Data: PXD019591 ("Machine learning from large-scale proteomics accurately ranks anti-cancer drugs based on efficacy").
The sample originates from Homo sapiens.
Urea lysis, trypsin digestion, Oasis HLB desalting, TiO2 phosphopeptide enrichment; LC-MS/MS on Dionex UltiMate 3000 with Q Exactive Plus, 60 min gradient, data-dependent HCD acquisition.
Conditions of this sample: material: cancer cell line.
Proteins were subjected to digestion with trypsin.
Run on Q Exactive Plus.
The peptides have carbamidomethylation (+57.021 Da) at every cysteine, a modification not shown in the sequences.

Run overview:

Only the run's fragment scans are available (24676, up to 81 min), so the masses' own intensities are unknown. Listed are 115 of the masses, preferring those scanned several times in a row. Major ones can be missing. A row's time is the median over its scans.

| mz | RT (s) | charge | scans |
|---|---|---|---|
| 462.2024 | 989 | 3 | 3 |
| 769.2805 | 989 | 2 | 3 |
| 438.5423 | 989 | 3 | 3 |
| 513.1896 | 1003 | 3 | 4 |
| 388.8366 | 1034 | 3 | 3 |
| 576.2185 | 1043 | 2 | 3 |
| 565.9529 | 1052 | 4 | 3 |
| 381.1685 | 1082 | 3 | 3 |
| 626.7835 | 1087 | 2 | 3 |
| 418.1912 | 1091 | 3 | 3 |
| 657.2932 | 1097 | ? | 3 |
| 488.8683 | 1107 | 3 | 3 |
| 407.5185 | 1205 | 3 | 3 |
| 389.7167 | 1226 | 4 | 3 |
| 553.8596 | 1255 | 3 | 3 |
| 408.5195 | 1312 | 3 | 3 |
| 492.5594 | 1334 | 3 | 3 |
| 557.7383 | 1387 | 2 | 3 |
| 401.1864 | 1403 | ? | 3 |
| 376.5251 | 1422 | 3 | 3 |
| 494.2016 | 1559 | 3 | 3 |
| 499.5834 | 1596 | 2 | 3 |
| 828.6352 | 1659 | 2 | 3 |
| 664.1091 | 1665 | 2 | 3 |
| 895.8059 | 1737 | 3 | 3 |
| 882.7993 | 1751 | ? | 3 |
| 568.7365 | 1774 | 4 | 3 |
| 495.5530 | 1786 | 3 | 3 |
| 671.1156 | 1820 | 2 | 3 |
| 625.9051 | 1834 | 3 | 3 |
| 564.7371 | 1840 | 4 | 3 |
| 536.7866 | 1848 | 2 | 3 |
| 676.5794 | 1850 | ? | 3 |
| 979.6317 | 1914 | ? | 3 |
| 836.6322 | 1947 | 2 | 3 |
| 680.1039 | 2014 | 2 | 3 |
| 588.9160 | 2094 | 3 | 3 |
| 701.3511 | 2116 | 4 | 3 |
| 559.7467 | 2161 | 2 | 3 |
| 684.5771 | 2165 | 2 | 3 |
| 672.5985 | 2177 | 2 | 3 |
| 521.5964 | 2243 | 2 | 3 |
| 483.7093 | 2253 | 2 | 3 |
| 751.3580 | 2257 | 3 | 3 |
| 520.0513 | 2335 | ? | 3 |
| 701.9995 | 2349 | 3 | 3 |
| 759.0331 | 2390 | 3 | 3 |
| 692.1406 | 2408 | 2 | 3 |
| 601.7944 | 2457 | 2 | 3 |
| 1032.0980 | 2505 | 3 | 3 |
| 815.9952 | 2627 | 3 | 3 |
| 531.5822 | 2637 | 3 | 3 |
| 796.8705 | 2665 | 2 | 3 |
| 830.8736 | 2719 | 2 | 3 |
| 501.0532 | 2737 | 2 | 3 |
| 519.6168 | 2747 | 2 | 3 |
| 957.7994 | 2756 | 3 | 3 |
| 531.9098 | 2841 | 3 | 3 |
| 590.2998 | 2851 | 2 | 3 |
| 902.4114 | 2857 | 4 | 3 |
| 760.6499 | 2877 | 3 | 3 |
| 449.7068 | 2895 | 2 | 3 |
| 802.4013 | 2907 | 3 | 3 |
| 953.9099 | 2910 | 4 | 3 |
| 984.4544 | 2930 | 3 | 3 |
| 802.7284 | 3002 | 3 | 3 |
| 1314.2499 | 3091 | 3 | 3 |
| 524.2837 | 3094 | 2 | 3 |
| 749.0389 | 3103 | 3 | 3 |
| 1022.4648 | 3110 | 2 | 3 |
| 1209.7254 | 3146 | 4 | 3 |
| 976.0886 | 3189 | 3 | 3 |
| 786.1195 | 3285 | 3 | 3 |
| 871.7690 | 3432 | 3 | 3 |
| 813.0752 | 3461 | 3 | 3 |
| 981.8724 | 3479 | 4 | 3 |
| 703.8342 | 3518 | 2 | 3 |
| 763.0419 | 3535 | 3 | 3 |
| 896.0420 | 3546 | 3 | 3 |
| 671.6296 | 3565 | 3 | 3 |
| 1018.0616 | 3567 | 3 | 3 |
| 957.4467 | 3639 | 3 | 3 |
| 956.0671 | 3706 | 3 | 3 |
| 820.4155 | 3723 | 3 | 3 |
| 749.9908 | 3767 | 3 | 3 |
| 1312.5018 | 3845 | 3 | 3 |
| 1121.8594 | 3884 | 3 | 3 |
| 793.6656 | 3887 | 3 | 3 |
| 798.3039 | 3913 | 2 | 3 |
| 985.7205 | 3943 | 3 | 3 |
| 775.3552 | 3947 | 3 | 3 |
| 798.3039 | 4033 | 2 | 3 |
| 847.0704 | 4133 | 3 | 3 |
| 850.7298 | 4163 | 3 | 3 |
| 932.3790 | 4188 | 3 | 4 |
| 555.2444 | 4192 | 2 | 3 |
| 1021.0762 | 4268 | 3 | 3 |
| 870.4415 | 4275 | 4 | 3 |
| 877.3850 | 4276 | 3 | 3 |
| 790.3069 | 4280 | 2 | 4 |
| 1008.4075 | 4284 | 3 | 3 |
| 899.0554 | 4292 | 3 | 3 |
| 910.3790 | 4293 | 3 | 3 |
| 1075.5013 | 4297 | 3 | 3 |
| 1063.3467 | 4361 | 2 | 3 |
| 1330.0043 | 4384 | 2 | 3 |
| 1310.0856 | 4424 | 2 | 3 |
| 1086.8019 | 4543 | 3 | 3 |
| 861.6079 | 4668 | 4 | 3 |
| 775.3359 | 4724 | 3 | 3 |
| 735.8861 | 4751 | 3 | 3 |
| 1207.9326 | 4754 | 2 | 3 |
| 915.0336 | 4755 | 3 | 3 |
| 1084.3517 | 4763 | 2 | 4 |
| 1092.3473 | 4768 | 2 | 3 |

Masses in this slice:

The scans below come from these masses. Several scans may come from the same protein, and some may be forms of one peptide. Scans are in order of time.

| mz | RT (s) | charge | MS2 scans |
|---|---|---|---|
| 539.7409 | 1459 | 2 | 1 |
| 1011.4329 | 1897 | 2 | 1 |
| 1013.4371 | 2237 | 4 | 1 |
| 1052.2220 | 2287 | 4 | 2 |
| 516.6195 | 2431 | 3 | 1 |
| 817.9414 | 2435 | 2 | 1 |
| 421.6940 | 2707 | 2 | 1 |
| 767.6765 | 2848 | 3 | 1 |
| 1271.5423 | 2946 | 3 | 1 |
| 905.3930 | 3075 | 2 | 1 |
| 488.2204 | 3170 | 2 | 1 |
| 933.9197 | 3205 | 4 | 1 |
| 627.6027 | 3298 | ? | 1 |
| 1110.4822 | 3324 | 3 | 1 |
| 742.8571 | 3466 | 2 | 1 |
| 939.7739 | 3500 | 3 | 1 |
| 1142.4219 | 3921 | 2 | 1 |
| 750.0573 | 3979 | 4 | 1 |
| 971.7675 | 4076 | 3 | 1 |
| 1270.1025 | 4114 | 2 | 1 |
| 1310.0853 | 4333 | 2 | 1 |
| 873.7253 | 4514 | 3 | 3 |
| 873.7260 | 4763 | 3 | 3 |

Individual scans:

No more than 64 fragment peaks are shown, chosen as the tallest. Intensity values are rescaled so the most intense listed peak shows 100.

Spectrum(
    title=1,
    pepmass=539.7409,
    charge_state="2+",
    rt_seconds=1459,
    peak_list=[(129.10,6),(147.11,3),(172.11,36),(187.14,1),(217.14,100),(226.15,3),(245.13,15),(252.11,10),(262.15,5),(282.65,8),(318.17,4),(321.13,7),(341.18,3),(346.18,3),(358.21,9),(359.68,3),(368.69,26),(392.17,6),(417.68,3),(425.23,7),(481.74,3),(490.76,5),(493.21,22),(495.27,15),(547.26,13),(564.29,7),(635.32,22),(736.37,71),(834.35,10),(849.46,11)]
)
ID: MITAS[Phospho]HNPK 0.99
Fragment ions:
- 147.11: y1+ +K
- 358.21: y3+ +NP
- 495.27: y4+ +H
- 834.35: y7+ +TAS[Phospho]
- 417.68: y7++
- 245.13: b2+ +MI
- 346.18: b3+ +T
- 129.10: y1-H2O+
- 226.15: y2-H2O+
- 341.18: y3-NH3+
- 564.29: y5-H3PO4+
- 282.65: y5-H3PO4++
- 635.32: y6-H3PO4+
- 318.17: y6-H3PO4++
- 736.37: y7-H3PO4+
- 368.69: y7-H3PO4++
- 849.46: y8-H3PO4+
- 425.23: y8-H3PO4++
- 217.14: a2+
- 490.76: precursor-H3PO4++
- 252.11: internal HN

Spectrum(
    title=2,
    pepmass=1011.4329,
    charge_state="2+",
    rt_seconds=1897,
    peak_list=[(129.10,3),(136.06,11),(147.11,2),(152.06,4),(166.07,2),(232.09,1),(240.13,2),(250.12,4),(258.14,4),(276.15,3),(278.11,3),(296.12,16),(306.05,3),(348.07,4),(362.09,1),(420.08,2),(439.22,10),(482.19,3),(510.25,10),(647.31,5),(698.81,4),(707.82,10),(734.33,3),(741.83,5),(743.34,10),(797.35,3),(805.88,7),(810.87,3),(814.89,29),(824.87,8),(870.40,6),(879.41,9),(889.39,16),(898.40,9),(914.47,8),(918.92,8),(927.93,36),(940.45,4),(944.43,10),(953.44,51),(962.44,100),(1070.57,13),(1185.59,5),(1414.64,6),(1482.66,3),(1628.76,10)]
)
ID: S[Phospho]PEGEQEDRPGLHAYEK 0.99
Fragment ions:
- 147.11: y1+ +K
- 276.15: y2+ +E
- 439.22: y3+ +Y
- 510.25: y4+ +A
- 647.31: y5+ +H
- 914.47: y8+ +PGL
- 1070.57: y9+ +R
- 1185.59: y10+ +D
- 1628.76: y14+
- 814.89: y14++
- 879.41: y15++ +E
- 927.93: y16++ +P
- 129.10: y1-H2O+
- 258.14: y2-H2O+
- 805.88: y14-H2O++
- 870.40: y15-H2O++
- 918.92: y16-H2O++
- 296.12: b3-H3PO4+
- 482.19: b5-H3PO4+
- 1414.64: b13-H3PO4+
- 707.82: b13-H3PO4++
- 743.34: b14-H3PO4++
- 824.87: b15-H3PO4++
- 889.39: b16-H3PO4++
- 962.44: precursor-H3PO4++

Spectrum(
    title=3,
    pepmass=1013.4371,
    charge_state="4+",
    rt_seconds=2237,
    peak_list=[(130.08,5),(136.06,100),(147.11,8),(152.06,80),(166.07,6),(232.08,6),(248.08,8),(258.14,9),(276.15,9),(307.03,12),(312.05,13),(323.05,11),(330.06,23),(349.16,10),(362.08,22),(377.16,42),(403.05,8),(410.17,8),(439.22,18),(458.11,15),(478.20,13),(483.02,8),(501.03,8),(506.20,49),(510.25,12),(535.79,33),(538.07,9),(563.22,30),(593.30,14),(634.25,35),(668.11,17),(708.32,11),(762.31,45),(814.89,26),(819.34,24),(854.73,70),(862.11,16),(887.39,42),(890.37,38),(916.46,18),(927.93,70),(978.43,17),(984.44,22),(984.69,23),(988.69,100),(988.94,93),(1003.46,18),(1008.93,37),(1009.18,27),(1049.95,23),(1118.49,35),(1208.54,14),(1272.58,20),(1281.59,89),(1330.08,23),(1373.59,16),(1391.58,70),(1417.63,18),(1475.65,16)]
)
Against scan 2, this peptide measures about 2028.87 Da heavier. Recurring here: scan 2's y1+, y2+, y3+, y4+, y14++ and y16++.
ID: [Gln->pyro-Glu]-QQHEGAQGALDSGEPPQCRS[Phospho]PEGEQEDRPGLHAYEK 0.99
Fragment ions:
- 147.11: y1+ +K
- 276.15: y2+ +E
- 439.22: y3+ +Y
- 510.25: y4+ +A
- 535.79: y9++
- 593.30: y10++ +D
- 814.89: y14++
- 927.93: y16++ +PE
- 887.39: y22+++
- 978.43: y25+++ +SGE
- 377.16: b3+ +[Gln->pyro-Glu]-QQH
- 506.20: b4+ +E
- 563.22: b5+ +G
- 634.25: b6+ +A
- 762.31: b7+ +Q
- 819.34: b8+ +G
- 410.17: b8++
- 890.37: b9+ +A
- 1003.46: b10+ +L
- 1118.49: b11+ +D
- 1391.58: b14+ +SGE
- 130.08: y1-NH3+
- 258.14: y2-H2O+
- 1281.59: y22-H3PO4++
- 1475.65: y26-H3PO4++
- 1049.95: b20-H3PO4++
- 349.16: a3+
- 478.20: a4+
- 988.94: precursor-H3PO4++++
- 1008.93: precursor-H2O++++
- 1009.18: precursor-NH3++++

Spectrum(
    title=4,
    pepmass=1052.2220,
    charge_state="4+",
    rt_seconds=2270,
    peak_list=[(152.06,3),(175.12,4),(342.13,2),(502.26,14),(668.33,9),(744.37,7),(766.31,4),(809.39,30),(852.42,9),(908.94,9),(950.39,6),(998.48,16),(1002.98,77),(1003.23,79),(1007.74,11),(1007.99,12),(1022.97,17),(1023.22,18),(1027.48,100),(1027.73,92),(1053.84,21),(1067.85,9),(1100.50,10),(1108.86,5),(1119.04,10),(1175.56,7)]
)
ID: SPRPQQDPARPQEPTMPPPETPSEGRQPS[Phospho]PSPS[Phospho]PTER 0.35; or SPRPQQDPARPQEPTMPPPET[Phospho]PSEGRQPSPSPS[Phospho]PTER 0.15; or SPRPQQDPARPQEPTMPPPETPS[Phospho]EGRQPSPSPS[Phospho]PTER 0.05
Same sequence; the site is what is uncertain.
Fragment ions for the first candidate:
- 175.12: y1+ +R
- 502.26: y4+ +PTE
- 766.31: y6+ +PS[Phospho]
- 950.39: y8+ +PS
- 809.39: b7+
- 744.37: b13++
- 908.94: b16++ +PTM
- 1119.04: b20++
- 668.33: y6-H3PO4+
- 852.42: y8-H3PO4+
- 1027.73: precursor-H3PO4++++

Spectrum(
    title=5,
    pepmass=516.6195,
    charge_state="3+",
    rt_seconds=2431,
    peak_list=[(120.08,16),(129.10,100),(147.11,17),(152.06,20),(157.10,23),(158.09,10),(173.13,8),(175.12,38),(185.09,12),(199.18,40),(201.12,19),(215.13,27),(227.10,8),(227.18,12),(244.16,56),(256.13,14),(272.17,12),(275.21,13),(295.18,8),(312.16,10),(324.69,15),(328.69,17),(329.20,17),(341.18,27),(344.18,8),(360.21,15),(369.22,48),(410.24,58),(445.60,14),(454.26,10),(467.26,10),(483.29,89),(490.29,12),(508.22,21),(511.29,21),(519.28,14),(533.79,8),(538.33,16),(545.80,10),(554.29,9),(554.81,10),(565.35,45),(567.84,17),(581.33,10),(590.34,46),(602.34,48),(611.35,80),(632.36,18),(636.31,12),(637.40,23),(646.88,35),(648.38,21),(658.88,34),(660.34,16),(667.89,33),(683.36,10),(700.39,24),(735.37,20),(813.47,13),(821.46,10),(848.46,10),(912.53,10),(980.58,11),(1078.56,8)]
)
ID: KLEVTEIVKPS[Phospho]PK 0.99
Fragment ions:
- 147.11: y1+ +K
- 244.16: y2+ +P
- 508.22: y4+ +PS[Phospho]
- 636.31: y5+ +K
- 735.37: y6+ +V
- 848.46: y7+ +I
- 1078.56: y9+ +TE
- 700.39: b6+
- 813.47: b7+ +I
- 912.53: b8+ +V
- 129.10: y1-H2O+
- 157.10: y3-H3PO4++
- 410.24: y4-H3PO4+
- 538.33: y5-H3PO4+
- 637.40: y6-H3PO4+
- 980.58: y9-H3PO4+
- 683.36: b6-NH3+
- 344.18: internal TEI

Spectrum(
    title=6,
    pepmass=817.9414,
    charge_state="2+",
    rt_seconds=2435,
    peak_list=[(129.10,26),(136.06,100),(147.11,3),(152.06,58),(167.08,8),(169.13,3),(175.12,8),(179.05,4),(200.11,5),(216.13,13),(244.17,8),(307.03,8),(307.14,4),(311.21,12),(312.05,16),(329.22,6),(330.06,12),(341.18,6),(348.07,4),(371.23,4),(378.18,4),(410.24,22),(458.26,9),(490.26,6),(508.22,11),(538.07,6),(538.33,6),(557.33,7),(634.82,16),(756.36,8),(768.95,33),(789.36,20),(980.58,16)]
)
Compared with scan 5, the neutral mass is about 87.03 Da heavier. Recurring here: scan 5's y1+, y2+ and y4+.
ID: SKLEVTEIVKPS[Phospho]PK 0.99
Fragment ions:
- 147.11: y1+ +K
- 244.17: y2+ +P
- 508.22: y4+ +PS[Phospho]
- 216.13: b2+ +SK
- 329.22: b3+ +L
- 458.26: b4+ +E
- 557.33: b5+ +V
- 129.10: y1-H2O+
- 410.24: y4-H3PO4+
- 538.33: y5-H3PO4+
- 980.58: y9-H3PO4+
- 311.21: b3-H2O+
- 768.95: precursor-H3PO4++

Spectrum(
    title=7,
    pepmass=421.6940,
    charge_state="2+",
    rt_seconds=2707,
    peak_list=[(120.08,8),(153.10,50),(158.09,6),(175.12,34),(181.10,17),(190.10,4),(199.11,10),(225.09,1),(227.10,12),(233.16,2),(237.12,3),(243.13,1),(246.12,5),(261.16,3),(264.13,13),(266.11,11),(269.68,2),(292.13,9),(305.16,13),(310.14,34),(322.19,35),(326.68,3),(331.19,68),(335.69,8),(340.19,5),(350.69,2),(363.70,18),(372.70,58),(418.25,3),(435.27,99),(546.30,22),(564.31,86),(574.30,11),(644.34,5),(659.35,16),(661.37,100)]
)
ID: unidentified

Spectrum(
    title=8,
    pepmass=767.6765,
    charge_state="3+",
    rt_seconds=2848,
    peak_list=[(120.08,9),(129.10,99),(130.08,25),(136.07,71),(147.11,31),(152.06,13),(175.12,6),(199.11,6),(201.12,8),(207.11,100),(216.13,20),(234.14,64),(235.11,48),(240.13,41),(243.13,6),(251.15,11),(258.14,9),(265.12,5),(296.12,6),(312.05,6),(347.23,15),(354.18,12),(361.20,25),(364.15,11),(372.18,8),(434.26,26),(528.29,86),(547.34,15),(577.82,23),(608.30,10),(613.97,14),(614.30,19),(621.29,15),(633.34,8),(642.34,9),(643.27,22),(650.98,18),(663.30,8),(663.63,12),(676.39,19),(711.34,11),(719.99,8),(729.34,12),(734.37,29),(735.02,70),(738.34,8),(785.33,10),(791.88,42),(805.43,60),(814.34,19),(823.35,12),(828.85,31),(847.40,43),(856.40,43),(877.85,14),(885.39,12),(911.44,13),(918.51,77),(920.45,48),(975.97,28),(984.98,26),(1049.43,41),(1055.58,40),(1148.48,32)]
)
ID: AYEKEDS[Phospho]DEVHLEELSLSK 0.99
Fragment ions:
- 147.11: y1+ +K
- 234.14: y2+ +S
- 347.23: y3+ +L
- 434.26: y4+ +S
- 547.34: y5+ +L
- 676.39: y6+ +E
- 805.43: y7+ +E
- 918.51: y8+ +L
- 1055.58: y9+ +H
- 528.29: y9++
- 577.82: y10++ +V
- 642.34: y11++ +E
- 235.11: b2+ +AY
- 364.15: b3+ +E
- 621.29: b5+ +KE
- 877.85: b14++
- 129.10: y1-H2O+
- 130.08: y1-NH3+
- 216.13: y2-H2O+
- 633.34: y11-H2O++
- 734.37: y13-H3PO4++
- 791.88: y14-H3PO4++
- 856.40: y15-H3PO4++
- 920.45: y16-H3PO4++
- 984.98: y17-H3PO4++
- 1148.48: b10-H3PO4+
- 643.27: b11-H3PO4++
- 828.85: b14-H3PO4++
- 885.39: b15-H3PO4++
- 207.11: a2+
- 735.02: precursor-H3PO4+++
- 201.12: internal LS
- 240.13: internal EK-H2O
- 243.13: internal LE
- 251.15: internal HL
- 258.14: internal EK
- 372.18: internal LEE
- 136.07: imm(Y)

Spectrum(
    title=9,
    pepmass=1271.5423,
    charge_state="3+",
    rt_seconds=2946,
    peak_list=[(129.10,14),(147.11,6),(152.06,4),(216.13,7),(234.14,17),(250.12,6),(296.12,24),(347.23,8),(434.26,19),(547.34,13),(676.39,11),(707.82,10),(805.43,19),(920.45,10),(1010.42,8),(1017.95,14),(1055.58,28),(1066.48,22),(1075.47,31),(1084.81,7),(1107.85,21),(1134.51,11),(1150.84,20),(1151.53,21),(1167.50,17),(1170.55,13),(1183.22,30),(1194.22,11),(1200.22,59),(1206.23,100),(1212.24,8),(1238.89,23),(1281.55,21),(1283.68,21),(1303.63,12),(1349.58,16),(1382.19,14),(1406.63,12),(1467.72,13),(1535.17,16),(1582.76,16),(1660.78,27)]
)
Compared with scan 8, this peptide measures about 1511.60 Da heavier. The peaks in common include that scan's y1+, y2+, y3+, y4+, y5+, y6+, y7+ and y9+.
ID: S[Phospho]PEGEQEDRPGLHAYEKEDS[Phospho]DEVHLEELSLSK 0.99
Fragment ions:
- 147.11: y1+ +K
- 234.14: y2+ +S
- 347.23: y3+ +L
- 434.26: y4+ +S
- 547.34: y5+ +L
- 676.39: y6+ +E
- 805.43: y7+ +E
- 1055.58: y9+ +HL
- 1283.68: y11+ +EV
- 129.10: y1-H2O+
- 216.13: y2-H2O+
- 1467.72: y13-H3PO4+
- 1582.76: y14-H3PO4+
- 920.45: y16-H3PO4++
- 1170.55: y20-H3PO4++
- 296.12: b3-H3PO4+
- 1010.42: b9-H3PO4+
- 707.82: b13-H3PO4++
- 1017.95: b18-H3PO4++
- 1075.47: b19-H3PO4++
- 1238.89: precursor-H3PO4+++

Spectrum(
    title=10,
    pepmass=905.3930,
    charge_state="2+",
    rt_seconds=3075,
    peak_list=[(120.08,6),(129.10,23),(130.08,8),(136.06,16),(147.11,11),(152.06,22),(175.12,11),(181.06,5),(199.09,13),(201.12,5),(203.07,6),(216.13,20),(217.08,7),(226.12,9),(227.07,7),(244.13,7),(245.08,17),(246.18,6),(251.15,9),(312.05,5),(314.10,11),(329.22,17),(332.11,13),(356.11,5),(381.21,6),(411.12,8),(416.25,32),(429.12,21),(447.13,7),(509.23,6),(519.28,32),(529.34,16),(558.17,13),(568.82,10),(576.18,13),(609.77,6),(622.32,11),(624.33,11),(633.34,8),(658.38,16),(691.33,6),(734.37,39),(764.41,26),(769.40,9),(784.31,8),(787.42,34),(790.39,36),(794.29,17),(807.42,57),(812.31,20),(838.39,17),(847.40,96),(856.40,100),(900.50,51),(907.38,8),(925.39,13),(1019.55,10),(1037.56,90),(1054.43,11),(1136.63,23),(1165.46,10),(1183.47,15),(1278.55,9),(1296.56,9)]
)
ID: EDSDEVHLEELSLS[Phospho]K 0.90; or EDSDEVHLEELS[Phospho]LSK 0.10
Same sequence; the site is what is uncertain.
Fragment ions for the first candidate:
- 147.11: y1+ +K
- 245.08: b2+ +ED
- 332.11: b3+ +S
- 447.13: b4+ +D
- 576.18: b5+ +E
- 812.31: b7+ +VH
- 925.39: b8+ +L
- 1054.43: b9+ +E
- 1183.47: b10+ +E
- 1296.56: b11+ +L
- 129.10: y1-H2O+
- 130.08: y1-NH3+
- 216.13: y2-H3PO4+
- 329.22: y3-H3PO4+
- 416.25: y4-H3PO4+
- 529.34: y5-H3PO4+
- 658.38: y6-H3PO4+
- 787.42: y7-H3PO4+
- 900.50: y8-H3PO4+
- 1037.56: y9-H3PO4+
- 519.28: y9-H3PO4++
- 1136.63: y10-H3PO4+
- 568.82: y10-H3PO4++
- 633.34: y11-H3PO4++
- 734.37: y13-H3PO4++
- 227.07: b2-H2O+
- 314.10: b3-H2O+
- 429.12: b4-H2O+
- 558.17: b5-H2O+
- 794.29: b7-H2O+
- 907.38: b8-H2O+
- 1165.46: b10-H2O+
- 1278.55: b11-H2O+
- 217.08: a2+
- 856.40: precursor-H3PO4++
- 201.12: internal LS
- 203.07: internal DS
- 251.15: internal HL
- 509.23: internal HLEE

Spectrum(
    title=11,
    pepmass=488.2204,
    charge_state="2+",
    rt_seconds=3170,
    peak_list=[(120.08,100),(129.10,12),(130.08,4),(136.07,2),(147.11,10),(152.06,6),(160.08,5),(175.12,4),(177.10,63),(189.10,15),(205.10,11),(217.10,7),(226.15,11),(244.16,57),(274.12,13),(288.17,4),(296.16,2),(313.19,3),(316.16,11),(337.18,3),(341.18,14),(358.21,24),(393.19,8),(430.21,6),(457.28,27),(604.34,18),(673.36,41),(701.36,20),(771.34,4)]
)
ID: GFS[Phospho]FVNPK 0.99
Fragment ions:
- 147.11: y1+ +K
- 244.16: y2+ +P
- 358.21: y3+ +N
- 457.28: y4+ +V
- 604.34: y5+ +F
- 771.34: y6+ +S[Phospho]
- 205.10: b2+ +GF
- 129.10: y1-H2O+
- 130.08: y1-NH3+
- 226.15: y2-H2O+
- 341.18: y3-NH3+
- 673.36: y6-H3PO4+
- 337.18: y6-H3PO4++
- 274.12: b3-H3PO4+
- 177.10: a2+
- 120.08: imm(F)

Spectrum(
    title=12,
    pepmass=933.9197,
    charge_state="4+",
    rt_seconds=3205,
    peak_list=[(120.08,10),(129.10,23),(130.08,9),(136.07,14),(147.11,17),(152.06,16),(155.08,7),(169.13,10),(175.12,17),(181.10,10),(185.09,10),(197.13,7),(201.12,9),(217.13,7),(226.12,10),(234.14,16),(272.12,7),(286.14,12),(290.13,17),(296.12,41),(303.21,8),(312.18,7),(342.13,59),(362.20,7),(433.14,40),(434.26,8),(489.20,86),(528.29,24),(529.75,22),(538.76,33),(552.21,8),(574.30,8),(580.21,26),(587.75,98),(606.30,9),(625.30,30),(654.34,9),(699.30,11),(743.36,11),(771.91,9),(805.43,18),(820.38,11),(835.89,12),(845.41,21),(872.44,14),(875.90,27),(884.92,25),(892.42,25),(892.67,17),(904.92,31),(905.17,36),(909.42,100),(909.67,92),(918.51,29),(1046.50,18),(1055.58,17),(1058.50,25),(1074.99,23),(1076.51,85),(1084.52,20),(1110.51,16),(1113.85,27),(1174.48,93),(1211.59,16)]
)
ID: S[Phospho]PEGEQEDRPGLHAYEKEDSDEVHLEELSLSK 0.45; or SPEGEQEDRPGLHAY[Phospho]EKEDSDEVHLEELSLSK 0.15
Same sequence; the site is what is uncertain.
Fragment ions for the first candidate:
- 147.11: y1+ +K
- 234.14: y2+ +S
- 434.26: y4+ +SL
- 805.43: y7+ +EEL
- 918.51: y8+ +L
- 1055.58: y9+ +H
- 528.29: y9++
- 1113.85: y29+++
- 129.10: y1-H2O+
- 130.08: y1-NH3+
- 296.12: b3-H3PO4+
- 909.42: precursor-H3PO4++++
- 909.67: precursor-H3PO4++++ iso1

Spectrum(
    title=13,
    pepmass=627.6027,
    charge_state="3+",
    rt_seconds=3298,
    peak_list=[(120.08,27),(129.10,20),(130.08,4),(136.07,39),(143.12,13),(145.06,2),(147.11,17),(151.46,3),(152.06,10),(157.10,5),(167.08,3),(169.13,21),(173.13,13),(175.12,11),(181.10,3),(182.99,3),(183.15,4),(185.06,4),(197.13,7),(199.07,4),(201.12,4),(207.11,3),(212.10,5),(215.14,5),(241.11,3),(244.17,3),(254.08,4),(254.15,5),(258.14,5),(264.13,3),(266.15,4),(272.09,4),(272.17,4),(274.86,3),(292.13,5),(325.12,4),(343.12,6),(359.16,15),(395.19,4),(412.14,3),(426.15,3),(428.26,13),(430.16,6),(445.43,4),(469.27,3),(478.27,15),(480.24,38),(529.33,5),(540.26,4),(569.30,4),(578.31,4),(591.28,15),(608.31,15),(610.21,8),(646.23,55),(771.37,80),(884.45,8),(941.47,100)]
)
ID: S[Phospho]DSASSEPVGIYQGFEK 0.60; or SDS[Phospho]ASSEPVGIYQGFEK 0.15; or SDSASS[Phospho]EPVGIYQGFEK 0.15; or SDSAS[Phospho]SEPVGIYQGFEK 0.10
Same sequence; the site is what is uncertain.
Fragment ions for the first candidate:
- 147.11: y1+ +K
- 480.24: y4+ +GFE
- 608.31: y5+ +Q
- 771.37: y6+ +Y
- 884.45: y7+ +I
- 941.47: y8+ +G
- 569.30: y10++ +PV
- 129.10: y1-H2O+
- 130.08: y1-NH3+
- 258.14: y2-H2O+
- 591.28: y5-NH3+
- 185.06: b2-H3PO4+
- 272.09: b3-H3PO4+
- 343.12: b4-H3PO4+
- 430.16: b5-H3PO4+
- 646.23: b7-H3PO4+
- 157.10: internal VG
- 169.13: internal PV-CO
- 197.13: internal PV
- 254.15: internal PVG
- 264.13: internal YQ-CO
- 292.13: internal YQ
- 120.08: imm(F)
- 136.07: imm(Y)

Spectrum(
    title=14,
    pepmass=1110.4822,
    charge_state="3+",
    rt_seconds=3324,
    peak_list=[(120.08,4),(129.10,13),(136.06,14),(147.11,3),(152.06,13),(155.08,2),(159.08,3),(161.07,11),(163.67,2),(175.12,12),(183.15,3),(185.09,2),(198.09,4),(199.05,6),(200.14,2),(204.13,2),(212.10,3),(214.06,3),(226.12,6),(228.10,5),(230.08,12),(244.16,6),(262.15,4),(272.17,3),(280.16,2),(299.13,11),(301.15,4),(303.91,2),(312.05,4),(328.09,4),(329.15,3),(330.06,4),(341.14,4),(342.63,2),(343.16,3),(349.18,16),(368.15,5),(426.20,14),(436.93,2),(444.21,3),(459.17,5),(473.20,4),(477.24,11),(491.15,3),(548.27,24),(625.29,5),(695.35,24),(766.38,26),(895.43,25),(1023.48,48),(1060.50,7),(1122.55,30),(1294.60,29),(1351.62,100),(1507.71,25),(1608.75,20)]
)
ID: SASACSTPTHT[Phospho]PQDSLTGVGGDVQEAFAQSSR 0.25; or SASACST[Phospho]PTHTPQDSLTGVGGDVQEAFAQSSR 0.20; or SAS[Phospho]ACSTPTHTPQDSLTGVGGDVQEAFAQSSR 0.20; or SASACS[Phospho]TPTHTPQDSLTGVGGDVQEAFAQSSR 0.05
Same sequence; the site is what is uncertain.
Fragment ions for the first candidate:
- 175.12: y1+ +R
- 262.15: y2+ +S
- 349.18: y3+ +S
- 477.24: y4+ +Q
- 548.27: y5+ +A
- 695.35: y6+ +F
- 766.38: y7+ +A
- 895.43: y8+ +E
- 1023.48: y9+ +Q
- 1122.55: y10+ +V
- 1294.60: y12+ +GD
- 1351.62: y13+ +G
- 1507.71: y15+ +GV
- 1608.75: y16+ +T
- 159.08: b2+ +SA
- 228.10: b3-H2O+
- 299.13: b4-H2O+
- 459.17: b5-H2O+
- 226.12: internal PQ
- 230.08: internal GGD
- 329.15: internal QEA
- 341.14: internal PQD
- 343.16: internal DVQ
- 444.21: internal QDSL
- 120.08: imm(F)

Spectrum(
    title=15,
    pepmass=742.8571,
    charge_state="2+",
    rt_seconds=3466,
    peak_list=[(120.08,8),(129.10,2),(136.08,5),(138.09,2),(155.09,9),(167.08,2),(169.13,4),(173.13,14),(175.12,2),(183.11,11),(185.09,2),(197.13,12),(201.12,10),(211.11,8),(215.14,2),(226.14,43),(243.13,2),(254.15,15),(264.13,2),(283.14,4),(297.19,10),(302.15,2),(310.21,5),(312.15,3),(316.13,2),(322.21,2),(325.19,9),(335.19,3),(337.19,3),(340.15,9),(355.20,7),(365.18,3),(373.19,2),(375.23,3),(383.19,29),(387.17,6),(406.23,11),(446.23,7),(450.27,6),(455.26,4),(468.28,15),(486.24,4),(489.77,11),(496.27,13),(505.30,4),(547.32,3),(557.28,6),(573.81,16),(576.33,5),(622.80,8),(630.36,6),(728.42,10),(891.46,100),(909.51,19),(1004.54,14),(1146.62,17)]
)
ID: AS[Phospho]IELPSMAVASTK 0.99
Fragment ions:
- 335.19: y3+ +STK
- 406.23: y4+ +A
- 505.30: y5+ +V
- 576.33: y6+ +A
- 891.46: y9+ +PSM
- 446.23: y9++
- 1004.54: y10+ +L
- 129.10: y1-H2O+
- 254.15: b3-H3PO4+
- 383.19: b4-H3PO4+
- 496.27: b5-H3PO4+
- 302.15: internal MAV
- 316.13: internal PSM
- 373.19: internal MAVA
- 387.17: internal PSMA
- 486.24: internal PSMAV

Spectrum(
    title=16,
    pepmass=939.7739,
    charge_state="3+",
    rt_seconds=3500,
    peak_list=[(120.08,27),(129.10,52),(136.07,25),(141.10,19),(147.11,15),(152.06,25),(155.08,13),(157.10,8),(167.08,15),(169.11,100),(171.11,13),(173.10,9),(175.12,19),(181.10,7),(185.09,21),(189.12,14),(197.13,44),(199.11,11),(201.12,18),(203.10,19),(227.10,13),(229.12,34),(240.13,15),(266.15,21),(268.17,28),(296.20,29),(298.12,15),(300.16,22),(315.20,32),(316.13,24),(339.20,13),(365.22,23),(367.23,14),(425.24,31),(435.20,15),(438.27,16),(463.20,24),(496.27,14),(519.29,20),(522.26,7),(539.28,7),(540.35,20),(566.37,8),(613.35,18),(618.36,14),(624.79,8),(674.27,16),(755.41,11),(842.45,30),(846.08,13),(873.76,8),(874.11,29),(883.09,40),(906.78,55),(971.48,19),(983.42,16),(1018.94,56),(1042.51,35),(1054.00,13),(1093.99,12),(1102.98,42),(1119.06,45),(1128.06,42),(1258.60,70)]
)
ID: VTPTKESY[Phospho]TEEIVSEAESHVSGISR isolated at M+2 0.25; or VTPTKES[Phospho]YTEEIVSEAESHVSGISR isolated at M+2 0.25; or VTPT[Phospho]KESYTEEIVSEAESHVSGISR isolated at M+2 0.15; or VT[Phospho]PTKESYTEEIVSEAESHVSGISR isolated at M+2 0.10
Same sequence; the site is what is uncertain.
Fragment ions for the first candidate:
- 175.12: y1+ +R
- 519.29: y5+
- 618.36: y6+ +V
- 755.41: y7+ +H
- 842.45: y8+ +S
- 971.48: y9+ +E
- 1042.51: y10+ +A
- 1258.60: y12+ +SE
- 201.12: b2+ +VT

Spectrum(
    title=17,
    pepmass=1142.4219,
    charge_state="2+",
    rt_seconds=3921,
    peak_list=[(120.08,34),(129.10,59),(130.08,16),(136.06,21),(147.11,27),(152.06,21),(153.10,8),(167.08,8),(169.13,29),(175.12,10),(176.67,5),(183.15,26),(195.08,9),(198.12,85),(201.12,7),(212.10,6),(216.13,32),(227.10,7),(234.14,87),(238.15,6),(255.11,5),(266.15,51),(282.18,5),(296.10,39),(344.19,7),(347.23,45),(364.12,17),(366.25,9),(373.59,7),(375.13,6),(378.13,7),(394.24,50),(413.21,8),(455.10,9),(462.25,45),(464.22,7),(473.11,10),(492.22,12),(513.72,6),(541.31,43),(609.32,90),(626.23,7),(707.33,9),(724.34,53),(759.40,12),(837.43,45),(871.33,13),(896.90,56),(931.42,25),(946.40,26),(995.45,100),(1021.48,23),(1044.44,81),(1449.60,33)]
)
ID: KS[Phospho]PVFS[Phospho]DEDS[Phospho]DLDFDISK 0.95
Fragment ions:
- 147.11: y1+ +K
- 234.14: y2+ +S
- 347.23: y3+ +I
- 462.25: y4+ +D
- 609.32: y5+ +F
- 724.34: y6+ +D
- 837.43: y7+ +L
- 296.10: b2+ +KS[Phospho]
- 492.22: b4+ +PV
- 129.10: y1-H2O+
- 130.08: y1-NH3+
- 216.13: y2-H2O+
- 1021.48: y9-H3PO4+
- 198.12: b2-H3PO4+
- 394.24: b4-H3PO4+
- 541.31: b5-H3PO4+
- 464.22: a4+
- 201.12: internal IS
- 344.19: internal PVF
- 364.12: internal S[Phospho]PV
- 378.13: internal DFD
- 120.08: imm(F)

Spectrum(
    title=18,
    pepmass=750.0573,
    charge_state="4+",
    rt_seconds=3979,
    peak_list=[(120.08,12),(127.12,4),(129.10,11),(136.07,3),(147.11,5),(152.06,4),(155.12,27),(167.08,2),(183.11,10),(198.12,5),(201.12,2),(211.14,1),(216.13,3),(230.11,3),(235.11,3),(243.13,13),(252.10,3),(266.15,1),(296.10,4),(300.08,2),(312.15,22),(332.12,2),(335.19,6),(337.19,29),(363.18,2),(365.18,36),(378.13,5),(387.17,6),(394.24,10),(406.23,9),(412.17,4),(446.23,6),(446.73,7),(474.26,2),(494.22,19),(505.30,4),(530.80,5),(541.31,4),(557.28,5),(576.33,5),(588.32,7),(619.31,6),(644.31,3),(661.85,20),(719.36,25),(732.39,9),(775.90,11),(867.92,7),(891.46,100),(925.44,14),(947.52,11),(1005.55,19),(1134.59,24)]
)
Against scan 17, the neutral mass is about 713.37 Da heavier. The peaks in common include scan 17's b2+ and y1+. Shifted by that mass: that scan's y2+ to 947.52 (y8+ here).
ID: KS[Phospho]PVFS[Phospho]DEDS[Phospho]DLDFDISKLEQQSK 0.95
Fragment ions:
- 147.11: y1+ +K
- 619.31: y5+
- 732.39: y6+ +L
- 947.52: y8+ +SK
- 474.26: y8++
- 530.80: y9++ +I
- 588.32: y10++ +D
- 661.85: y11++ +F
- 719.36: y12++ +D
- 775.90: y13++ +L
- 296.10: b2+ +KS[Phospho]
- 129.10: y1-H2O+
- 216.13: y2-H2O+
- 867.92: y15-H3PO4++
- 925.44: y16-H3PO4++
- 198.12: b2-H3PO4+
- 394.24: b4-H3PO4+
- 541.31: b5-H3PO4+
- 412.17: b7-H3PO4++
- 378.13: internal DFD
- 120.08: imm(F)

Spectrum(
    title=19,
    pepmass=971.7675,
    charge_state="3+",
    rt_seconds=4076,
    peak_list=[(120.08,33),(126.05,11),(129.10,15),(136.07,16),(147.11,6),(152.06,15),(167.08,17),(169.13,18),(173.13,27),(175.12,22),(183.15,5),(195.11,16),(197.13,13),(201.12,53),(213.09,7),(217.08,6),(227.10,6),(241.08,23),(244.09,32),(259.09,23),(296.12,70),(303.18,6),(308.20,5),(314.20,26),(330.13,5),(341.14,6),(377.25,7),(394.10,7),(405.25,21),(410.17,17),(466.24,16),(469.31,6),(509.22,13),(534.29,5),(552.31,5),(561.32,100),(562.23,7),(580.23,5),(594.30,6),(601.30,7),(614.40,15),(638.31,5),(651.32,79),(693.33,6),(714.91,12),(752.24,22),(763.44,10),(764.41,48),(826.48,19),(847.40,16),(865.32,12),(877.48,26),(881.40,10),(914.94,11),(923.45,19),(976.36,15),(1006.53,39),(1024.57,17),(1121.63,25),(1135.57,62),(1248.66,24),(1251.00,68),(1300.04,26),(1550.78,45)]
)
ID: SLLVFCEMRPVLESEEELY[Phospho]SSCR 0.90
Fragment ions:
- 175.12: y1+ +R
- 509.22: y4+ +SSC
- 752.24: y5+ +Y[Phospho]
- 865.32: y6+ +L
- 1251.00: y19++
- 201.12: b2+ +SL
- 314.20: b3+ +L
- 976.36: y7-H2O+
- 173.13: a2+
- 120.08: imm(F)
- 136.07: imm(Y)

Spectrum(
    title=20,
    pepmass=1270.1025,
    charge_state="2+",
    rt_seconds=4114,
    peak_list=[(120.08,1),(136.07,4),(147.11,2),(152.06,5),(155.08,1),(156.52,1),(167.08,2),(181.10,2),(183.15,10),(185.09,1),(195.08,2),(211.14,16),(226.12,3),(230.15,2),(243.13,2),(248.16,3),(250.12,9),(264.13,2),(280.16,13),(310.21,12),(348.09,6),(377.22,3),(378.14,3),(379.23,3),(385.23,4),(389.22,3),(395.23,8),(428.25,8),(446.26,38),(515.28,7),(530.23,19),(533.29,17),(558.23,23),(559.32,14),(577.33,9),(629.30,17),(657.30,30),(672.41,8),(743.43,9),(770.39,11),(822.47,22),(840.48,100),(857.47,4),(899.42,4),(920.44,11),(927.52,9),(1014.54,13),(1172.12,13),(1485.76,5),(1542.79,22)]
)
ID: T[Phospho]PS[Phospho]PLVLEGTIEQSSPPLSPTTK 0.99
Fragment ions:
- 147.11: y1+ +K
- 248.16: y2+ +T
- 446.26: y4+ +PT
- 533.29: y5+ +S
- 743.43: y7+ +PL
- 840.48: y8+ +P
- 927.52: y9+ +S
- 1014.54: y10+ +S
- 1485.76: y14+
- 1542.79: y15+ +G
- 230.15: y2-H2O+
- 428.25: y4-H2O+
- 515.28: y5-H2O+
- 822.47: y8-H2O+
- 181.10: b2-H3PO4+
- 348.09: b3-H3PO4+
- 558.23: b5-H3PO4+
- 657.30: b6-H3PO4+
- 770.39: b7-H3PO4+
- 899.42: b8-H3PO4+
- 167.08: internal SP-H2O
- 183.15: internal PL-CO
- 185.09: internal SP
- 211.14: internal PL
- 243.13: internal LE
- 310.21: internal PLV
- 378.14: internal S[Phospho]PL
- 395.23: internal SPPL

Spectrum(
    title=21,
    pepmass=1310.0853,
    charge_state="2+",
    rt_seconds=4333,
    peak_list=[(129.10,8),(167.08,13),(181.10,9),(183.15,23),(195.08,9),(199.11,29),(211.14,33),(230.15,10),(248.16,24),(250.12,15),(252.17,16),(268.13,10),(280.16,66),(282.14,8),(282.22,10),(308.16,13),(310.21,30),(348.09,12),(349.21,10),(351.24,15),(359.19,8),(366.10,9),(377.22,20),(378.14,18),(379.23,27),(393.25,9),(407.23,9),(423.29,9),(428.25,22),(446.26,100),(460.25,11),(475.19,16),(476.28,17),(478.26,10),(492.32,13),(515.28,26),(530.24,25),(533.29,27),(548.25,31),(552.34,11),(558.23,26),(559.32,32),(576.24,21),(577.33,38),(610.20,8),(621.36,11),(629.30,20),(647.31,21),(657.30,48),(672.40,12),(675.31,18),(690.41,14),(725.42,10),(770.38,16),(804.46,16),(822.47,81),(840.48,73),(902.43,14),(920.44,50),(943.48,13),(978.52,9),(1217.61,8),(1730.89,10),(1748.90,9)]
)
Against scan 20, the neutral mass is about 79.97 Da heavier. Shared peaks include that scan's y2+ and y4+. Moved by the same mass: scan 20's y8+ to 920.44.
ID: TPS[Phospho]PLVLEGTIEQSS[Phospho]PPLS[Phospho]PTTK 0.60; or TPS[Phospho]PLVLEGTIEQS[Phospho]SPPLS[Phospho]PTTK 0.15; or TPS[Phospho]PLVLEGT[Phospho]IEQSSPPLS[Phospho]PTTK 0.10; or T[Phospho]PSPLVLEGTIEQSS[Phospho]PPLS[Phospho]PTTK 0.05
Same sequence; the site is what is uncertain.
Fragment ions for the first candidate:
- 248.16: y2+ +TK
- 349.21: y3+ +T
- 446.26: y4+ +P
- 920.44: y8+
- 199.11: b2+ +TP
- 366.10: b3+ +S[Phospho]
- 576.24: b5+ +PL
- 675.31: b6+ +V
- 129.10: y1-H2O+
- 230.15: y2-H2O+
- 428.25: y4-H2O+
- 515.28: y5-H3PO4+
- 725.42: y7-H3PO4+
- 822.47: y8-H3PO4+
- 902.43: y8-H2O+
- 181.10: b2-H2O+
- 268.13: b3-H3PO4+
- 348.09: b3-H2O+
- 478.26: b5-H3PO4+
- 558.23: b5-H2O+
- 577.33: b6-H3PO4+
- 657.30: b6-H2O+
- 690.41: b7-H3PO4+
- 770.38: b7-H2O+
- 548.25: a5+
- 647.31: a6+
- 183.15: internal PL-CO
- 211.14: internal PL
- 310.21: internal PLV
- 378.14: internal S[Phospho]PL
- 423.29: internal PLVL
- 475.19: internal PS[Phospho]PL
- 552.34: internal PLVLE

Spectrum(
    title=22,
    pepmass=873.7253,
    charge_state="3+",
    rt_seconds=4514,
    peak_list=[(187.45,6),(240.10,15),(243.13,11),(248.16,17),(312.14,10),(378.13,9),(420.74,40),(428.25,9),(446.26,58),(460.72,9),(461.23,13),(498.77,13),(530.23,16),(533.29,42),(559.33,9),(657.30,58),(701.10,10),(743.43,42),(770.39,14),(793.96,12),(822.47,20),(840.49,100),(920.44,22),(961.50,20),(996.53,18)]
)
Relative to scan 20, this peptide measures about 79.96 Da heavier. The peaks in common include scan 20's y2+, y4+, y5+, y7+ and y8+.
ID: T[Phospho]PS[Phospho]PLVLEGTIEQSS[Phospho]PPLSPTTK 0.75; or T[Phospho]PS[Phospho]PLVLEGTIEQS[Phospho]SPPLSPTTK 0.15
Same sequence; the site is what is uncertain.
Fragment ions for the first candidate:
- 248.16: y2+ +TK
- 446.26: y4+ +PT
- 533.29: y5+ +S
- 743.43: y7+ +PL
- 840.49: y8+ +P
- 420.74: y8++
- 428.25: y4-H2O+
- 822.47: y8-H2O+
- 996.53: y10-H3PO4+
- 498.77: y10-H3PO4++
- 657.30: b6-H3PO4+
- 770.39: b7-H3PO4+
- 243.13: internal LE

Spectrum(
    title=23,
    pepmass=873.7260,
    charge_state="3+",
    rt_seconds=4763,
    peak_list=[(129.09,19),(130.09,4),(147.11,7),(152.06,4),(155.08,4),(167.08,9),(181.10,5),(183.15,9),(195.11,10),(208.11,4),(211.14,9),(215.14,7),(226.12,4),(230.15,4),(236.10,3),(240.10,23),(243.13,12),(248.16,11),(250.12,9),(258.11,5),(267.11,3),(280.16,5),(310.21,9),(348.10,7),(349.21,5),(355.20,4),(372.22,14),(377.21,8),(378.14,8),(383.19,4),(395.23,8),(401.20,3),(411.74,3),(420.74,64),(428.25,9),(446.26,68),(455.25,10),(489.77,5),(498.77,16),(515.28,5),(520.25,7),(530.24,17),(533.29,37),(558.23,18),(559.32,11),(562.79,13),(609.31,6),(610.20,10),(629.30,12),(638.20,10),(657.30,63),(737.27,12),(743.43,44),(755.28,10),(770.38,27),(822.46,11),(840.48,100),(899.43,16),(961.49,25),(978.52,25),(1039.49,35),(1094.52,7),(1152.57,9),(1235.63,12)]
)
Against scan 20, the neutral mass is about 79.97 Da heavier. The peaks in common include scan 20's y1+, y2+, y4+, y5+, y7+ and y8+.
ID: T[Phospho]PS[Phospho]PLVLEGTIEQSS[Phospho]PPLSPTTK 0.90; or T[Phospho]PS[Phospho]PLVLEGTIEQS[Phospho]SPPLSPTTK 0.05
Same sequence; the site is what is uncertain.
Fragment ions for the first candidate:
- 147.11: y1+ +K
- 248.16: y2+ +T
- 349.21: y3+ +T
- 446.26: y4+ +P
- 533.29: y5+ +S
- 743.43: y7+ +PL
- 372.22: y7++
- 840.48: y8+ +P
- 420.74: y8++
- 755.28: b6+
- 130.09: y1-NH3+
- 230.15: y2-H2O+
- 428.25: y4-H2O+
- 515.28: y5-H2O+
- 822.46: y8-H2O+
- 411.74: y8-H2O++
- 455.25: y9-H3PO4++
- 498.77: y10-H3PO4++
- 181.10: b2-H3PO4+
- 348.10: b3-H3PO4+
- 558.23: b5-H3PO4+
- 638.20: b5-H2O+
- 657.30: b6-H3PO4+
- 737.27: b6-H2O+
- 770.38: b7-H3PO4+
- 899.43: b8-H3PO4+
- 183.15: internal PL-CO
- 195.11: internal PP
- 211.14: internal PL
- 215.14: internal TI
- 240.10: internal EQ-H2O
- 243.13: internal LE
- 258.11: internal EQ
- 310.21: internal PLV
- 378.14: internal S[Phospho]PL
- 395.23: internal PPLS
- 401.20: internal LEGT

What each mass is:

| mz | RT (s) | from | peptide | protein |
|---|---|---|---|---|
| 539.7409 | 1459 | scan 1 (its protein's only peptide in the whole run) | MITAS[Phospho]HNPK | PGM2 (rests on one peptide) |
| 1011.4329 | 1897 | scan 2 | S[Phospho]PEGEQEDRPGLHAYEK | LSP1 |
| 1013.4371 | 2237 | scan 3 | [Gln->pyro-Glu]-QQHEGAQGALDSGEPPQCRS[Phospho]PEGEQEDRPGLHAYEK | LSP1 |
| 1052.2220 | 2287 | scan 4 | SPRPQQDPARPQEPTMPPPETPSEGRQPS[Phospho]PSPS[Phospho]PTER (only a guess) | PML, if the peptide is right |
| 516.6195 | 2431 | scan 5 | KLEVTEIVKPS[Phospho]PK | RBBP6 |
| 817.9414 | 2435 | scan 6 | SKLEVTEIVKPS[Phospho]PK | RBBP6 |
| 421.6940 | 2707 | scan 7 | unknown | - |
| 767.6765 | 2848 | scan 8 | AYEKEDS[Phospho]DEVHLEELSLSK | LSP1 |
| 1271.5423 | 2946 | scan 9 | S[Phospho]PEGEQEDRPGLHAYEKEDS[Phospho]DEVHLEELSLSK | LSP1 |
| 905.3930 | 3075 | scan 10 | EDSDEVHLEELSLS[Phospho]K (site uncertain) | LSP1 |
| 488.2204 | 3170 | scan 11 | GFS[Phospho]FVNPK | PRKCD |
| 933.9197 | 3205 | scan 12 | S[Phospho]PEGEQEDRPGLHAYEKEDSDEVHLEELSLSK (only a guess) | LSP1, if the peptide is right |
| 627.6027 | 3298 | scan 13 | S[Phospho]DSASSEPVGIYQGFEK (site uncertain) | PRKCD |
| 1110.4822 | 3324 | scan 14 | SASACSTPTHT[Phospho]PQDSLTGVGGDVQEAFAQSSR (only a guess) | DTNA, if the peptide is right |
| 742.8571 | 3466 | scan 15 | AS[Phospho]IELPSMAVASTK | LSP1 |
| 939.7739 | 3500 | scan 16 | VTPTKESY[Phospho]TEEIVSEAESHVSGISR isolated at M+2 (only a guess) | DNTTIP2, if the peptide is right |
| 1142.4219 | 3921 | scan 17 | KS[Phospho]PVFS[Phospho]DEDS[Phospho]DLDFDISK | MPHOSPH10 |
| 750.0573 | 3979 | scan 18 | KS[Phospho]PVFS[Phospho]DEDS[Phospho]DLDFDISKLEQQSK | MPHOSPH10 |
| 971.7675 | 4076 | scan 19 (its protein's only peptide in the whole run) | SLLVFCEMRPVLESEEELY[Phospho]SSCR | PLCG2 (rests on one peptide) |
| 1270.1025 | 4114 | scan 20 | T[Phospho]PS[Phospho]PLVLEGTIEQSSPPLSPTTK | LSP1 |
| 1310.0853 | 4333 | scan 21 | TPS[Phospho]PLVLEGTIEQSS[Phospho]PPLS[Phospho]PTTK (site uncertain) | LSP1 |
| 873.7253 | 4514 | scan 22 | T[Phospho]PS[Phospho]PLVLEGTIEQSS[Phospho]PPLSPTTK (site uncertain) | LSP1 |
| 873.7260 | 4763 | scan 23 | T[Phospho]PS[Phospho]PLVLEGTIEQSS[Phospho]PPLSPTTK (site uncertain) | LSP1 |

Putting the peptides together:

- Scans 2, 3, 8, 9, 10, 15, 20, 21, 22 and 23: 7 peptides of Lymphocyte-specific protein 1 (LSP1, P33241). These scans cover residues 92-142, 175-197 and 251-264 of its 339 residues. Scan 12 may belong here too.
- Scans 5 and 6: 2 peptides of E3 ubiquitin-protein ligase RBBP6 (RBBP6, Q7Z6E9). These scans cover residues 1168-1181 of its 1792 residues.
- Scans 11 and 13: 2 peptides of Protein kinase C delta type (PRKCD, Q05655). These scans cover residues 302-318 and 662-669 of its 676 residues.
- Scans 17 and 18: 2 peptides of U3 small nucleolar ribonucleoprotein protein MPP10 (MPHOSPH10, O00566). These scans cover residues 162-185 of its 681 residues.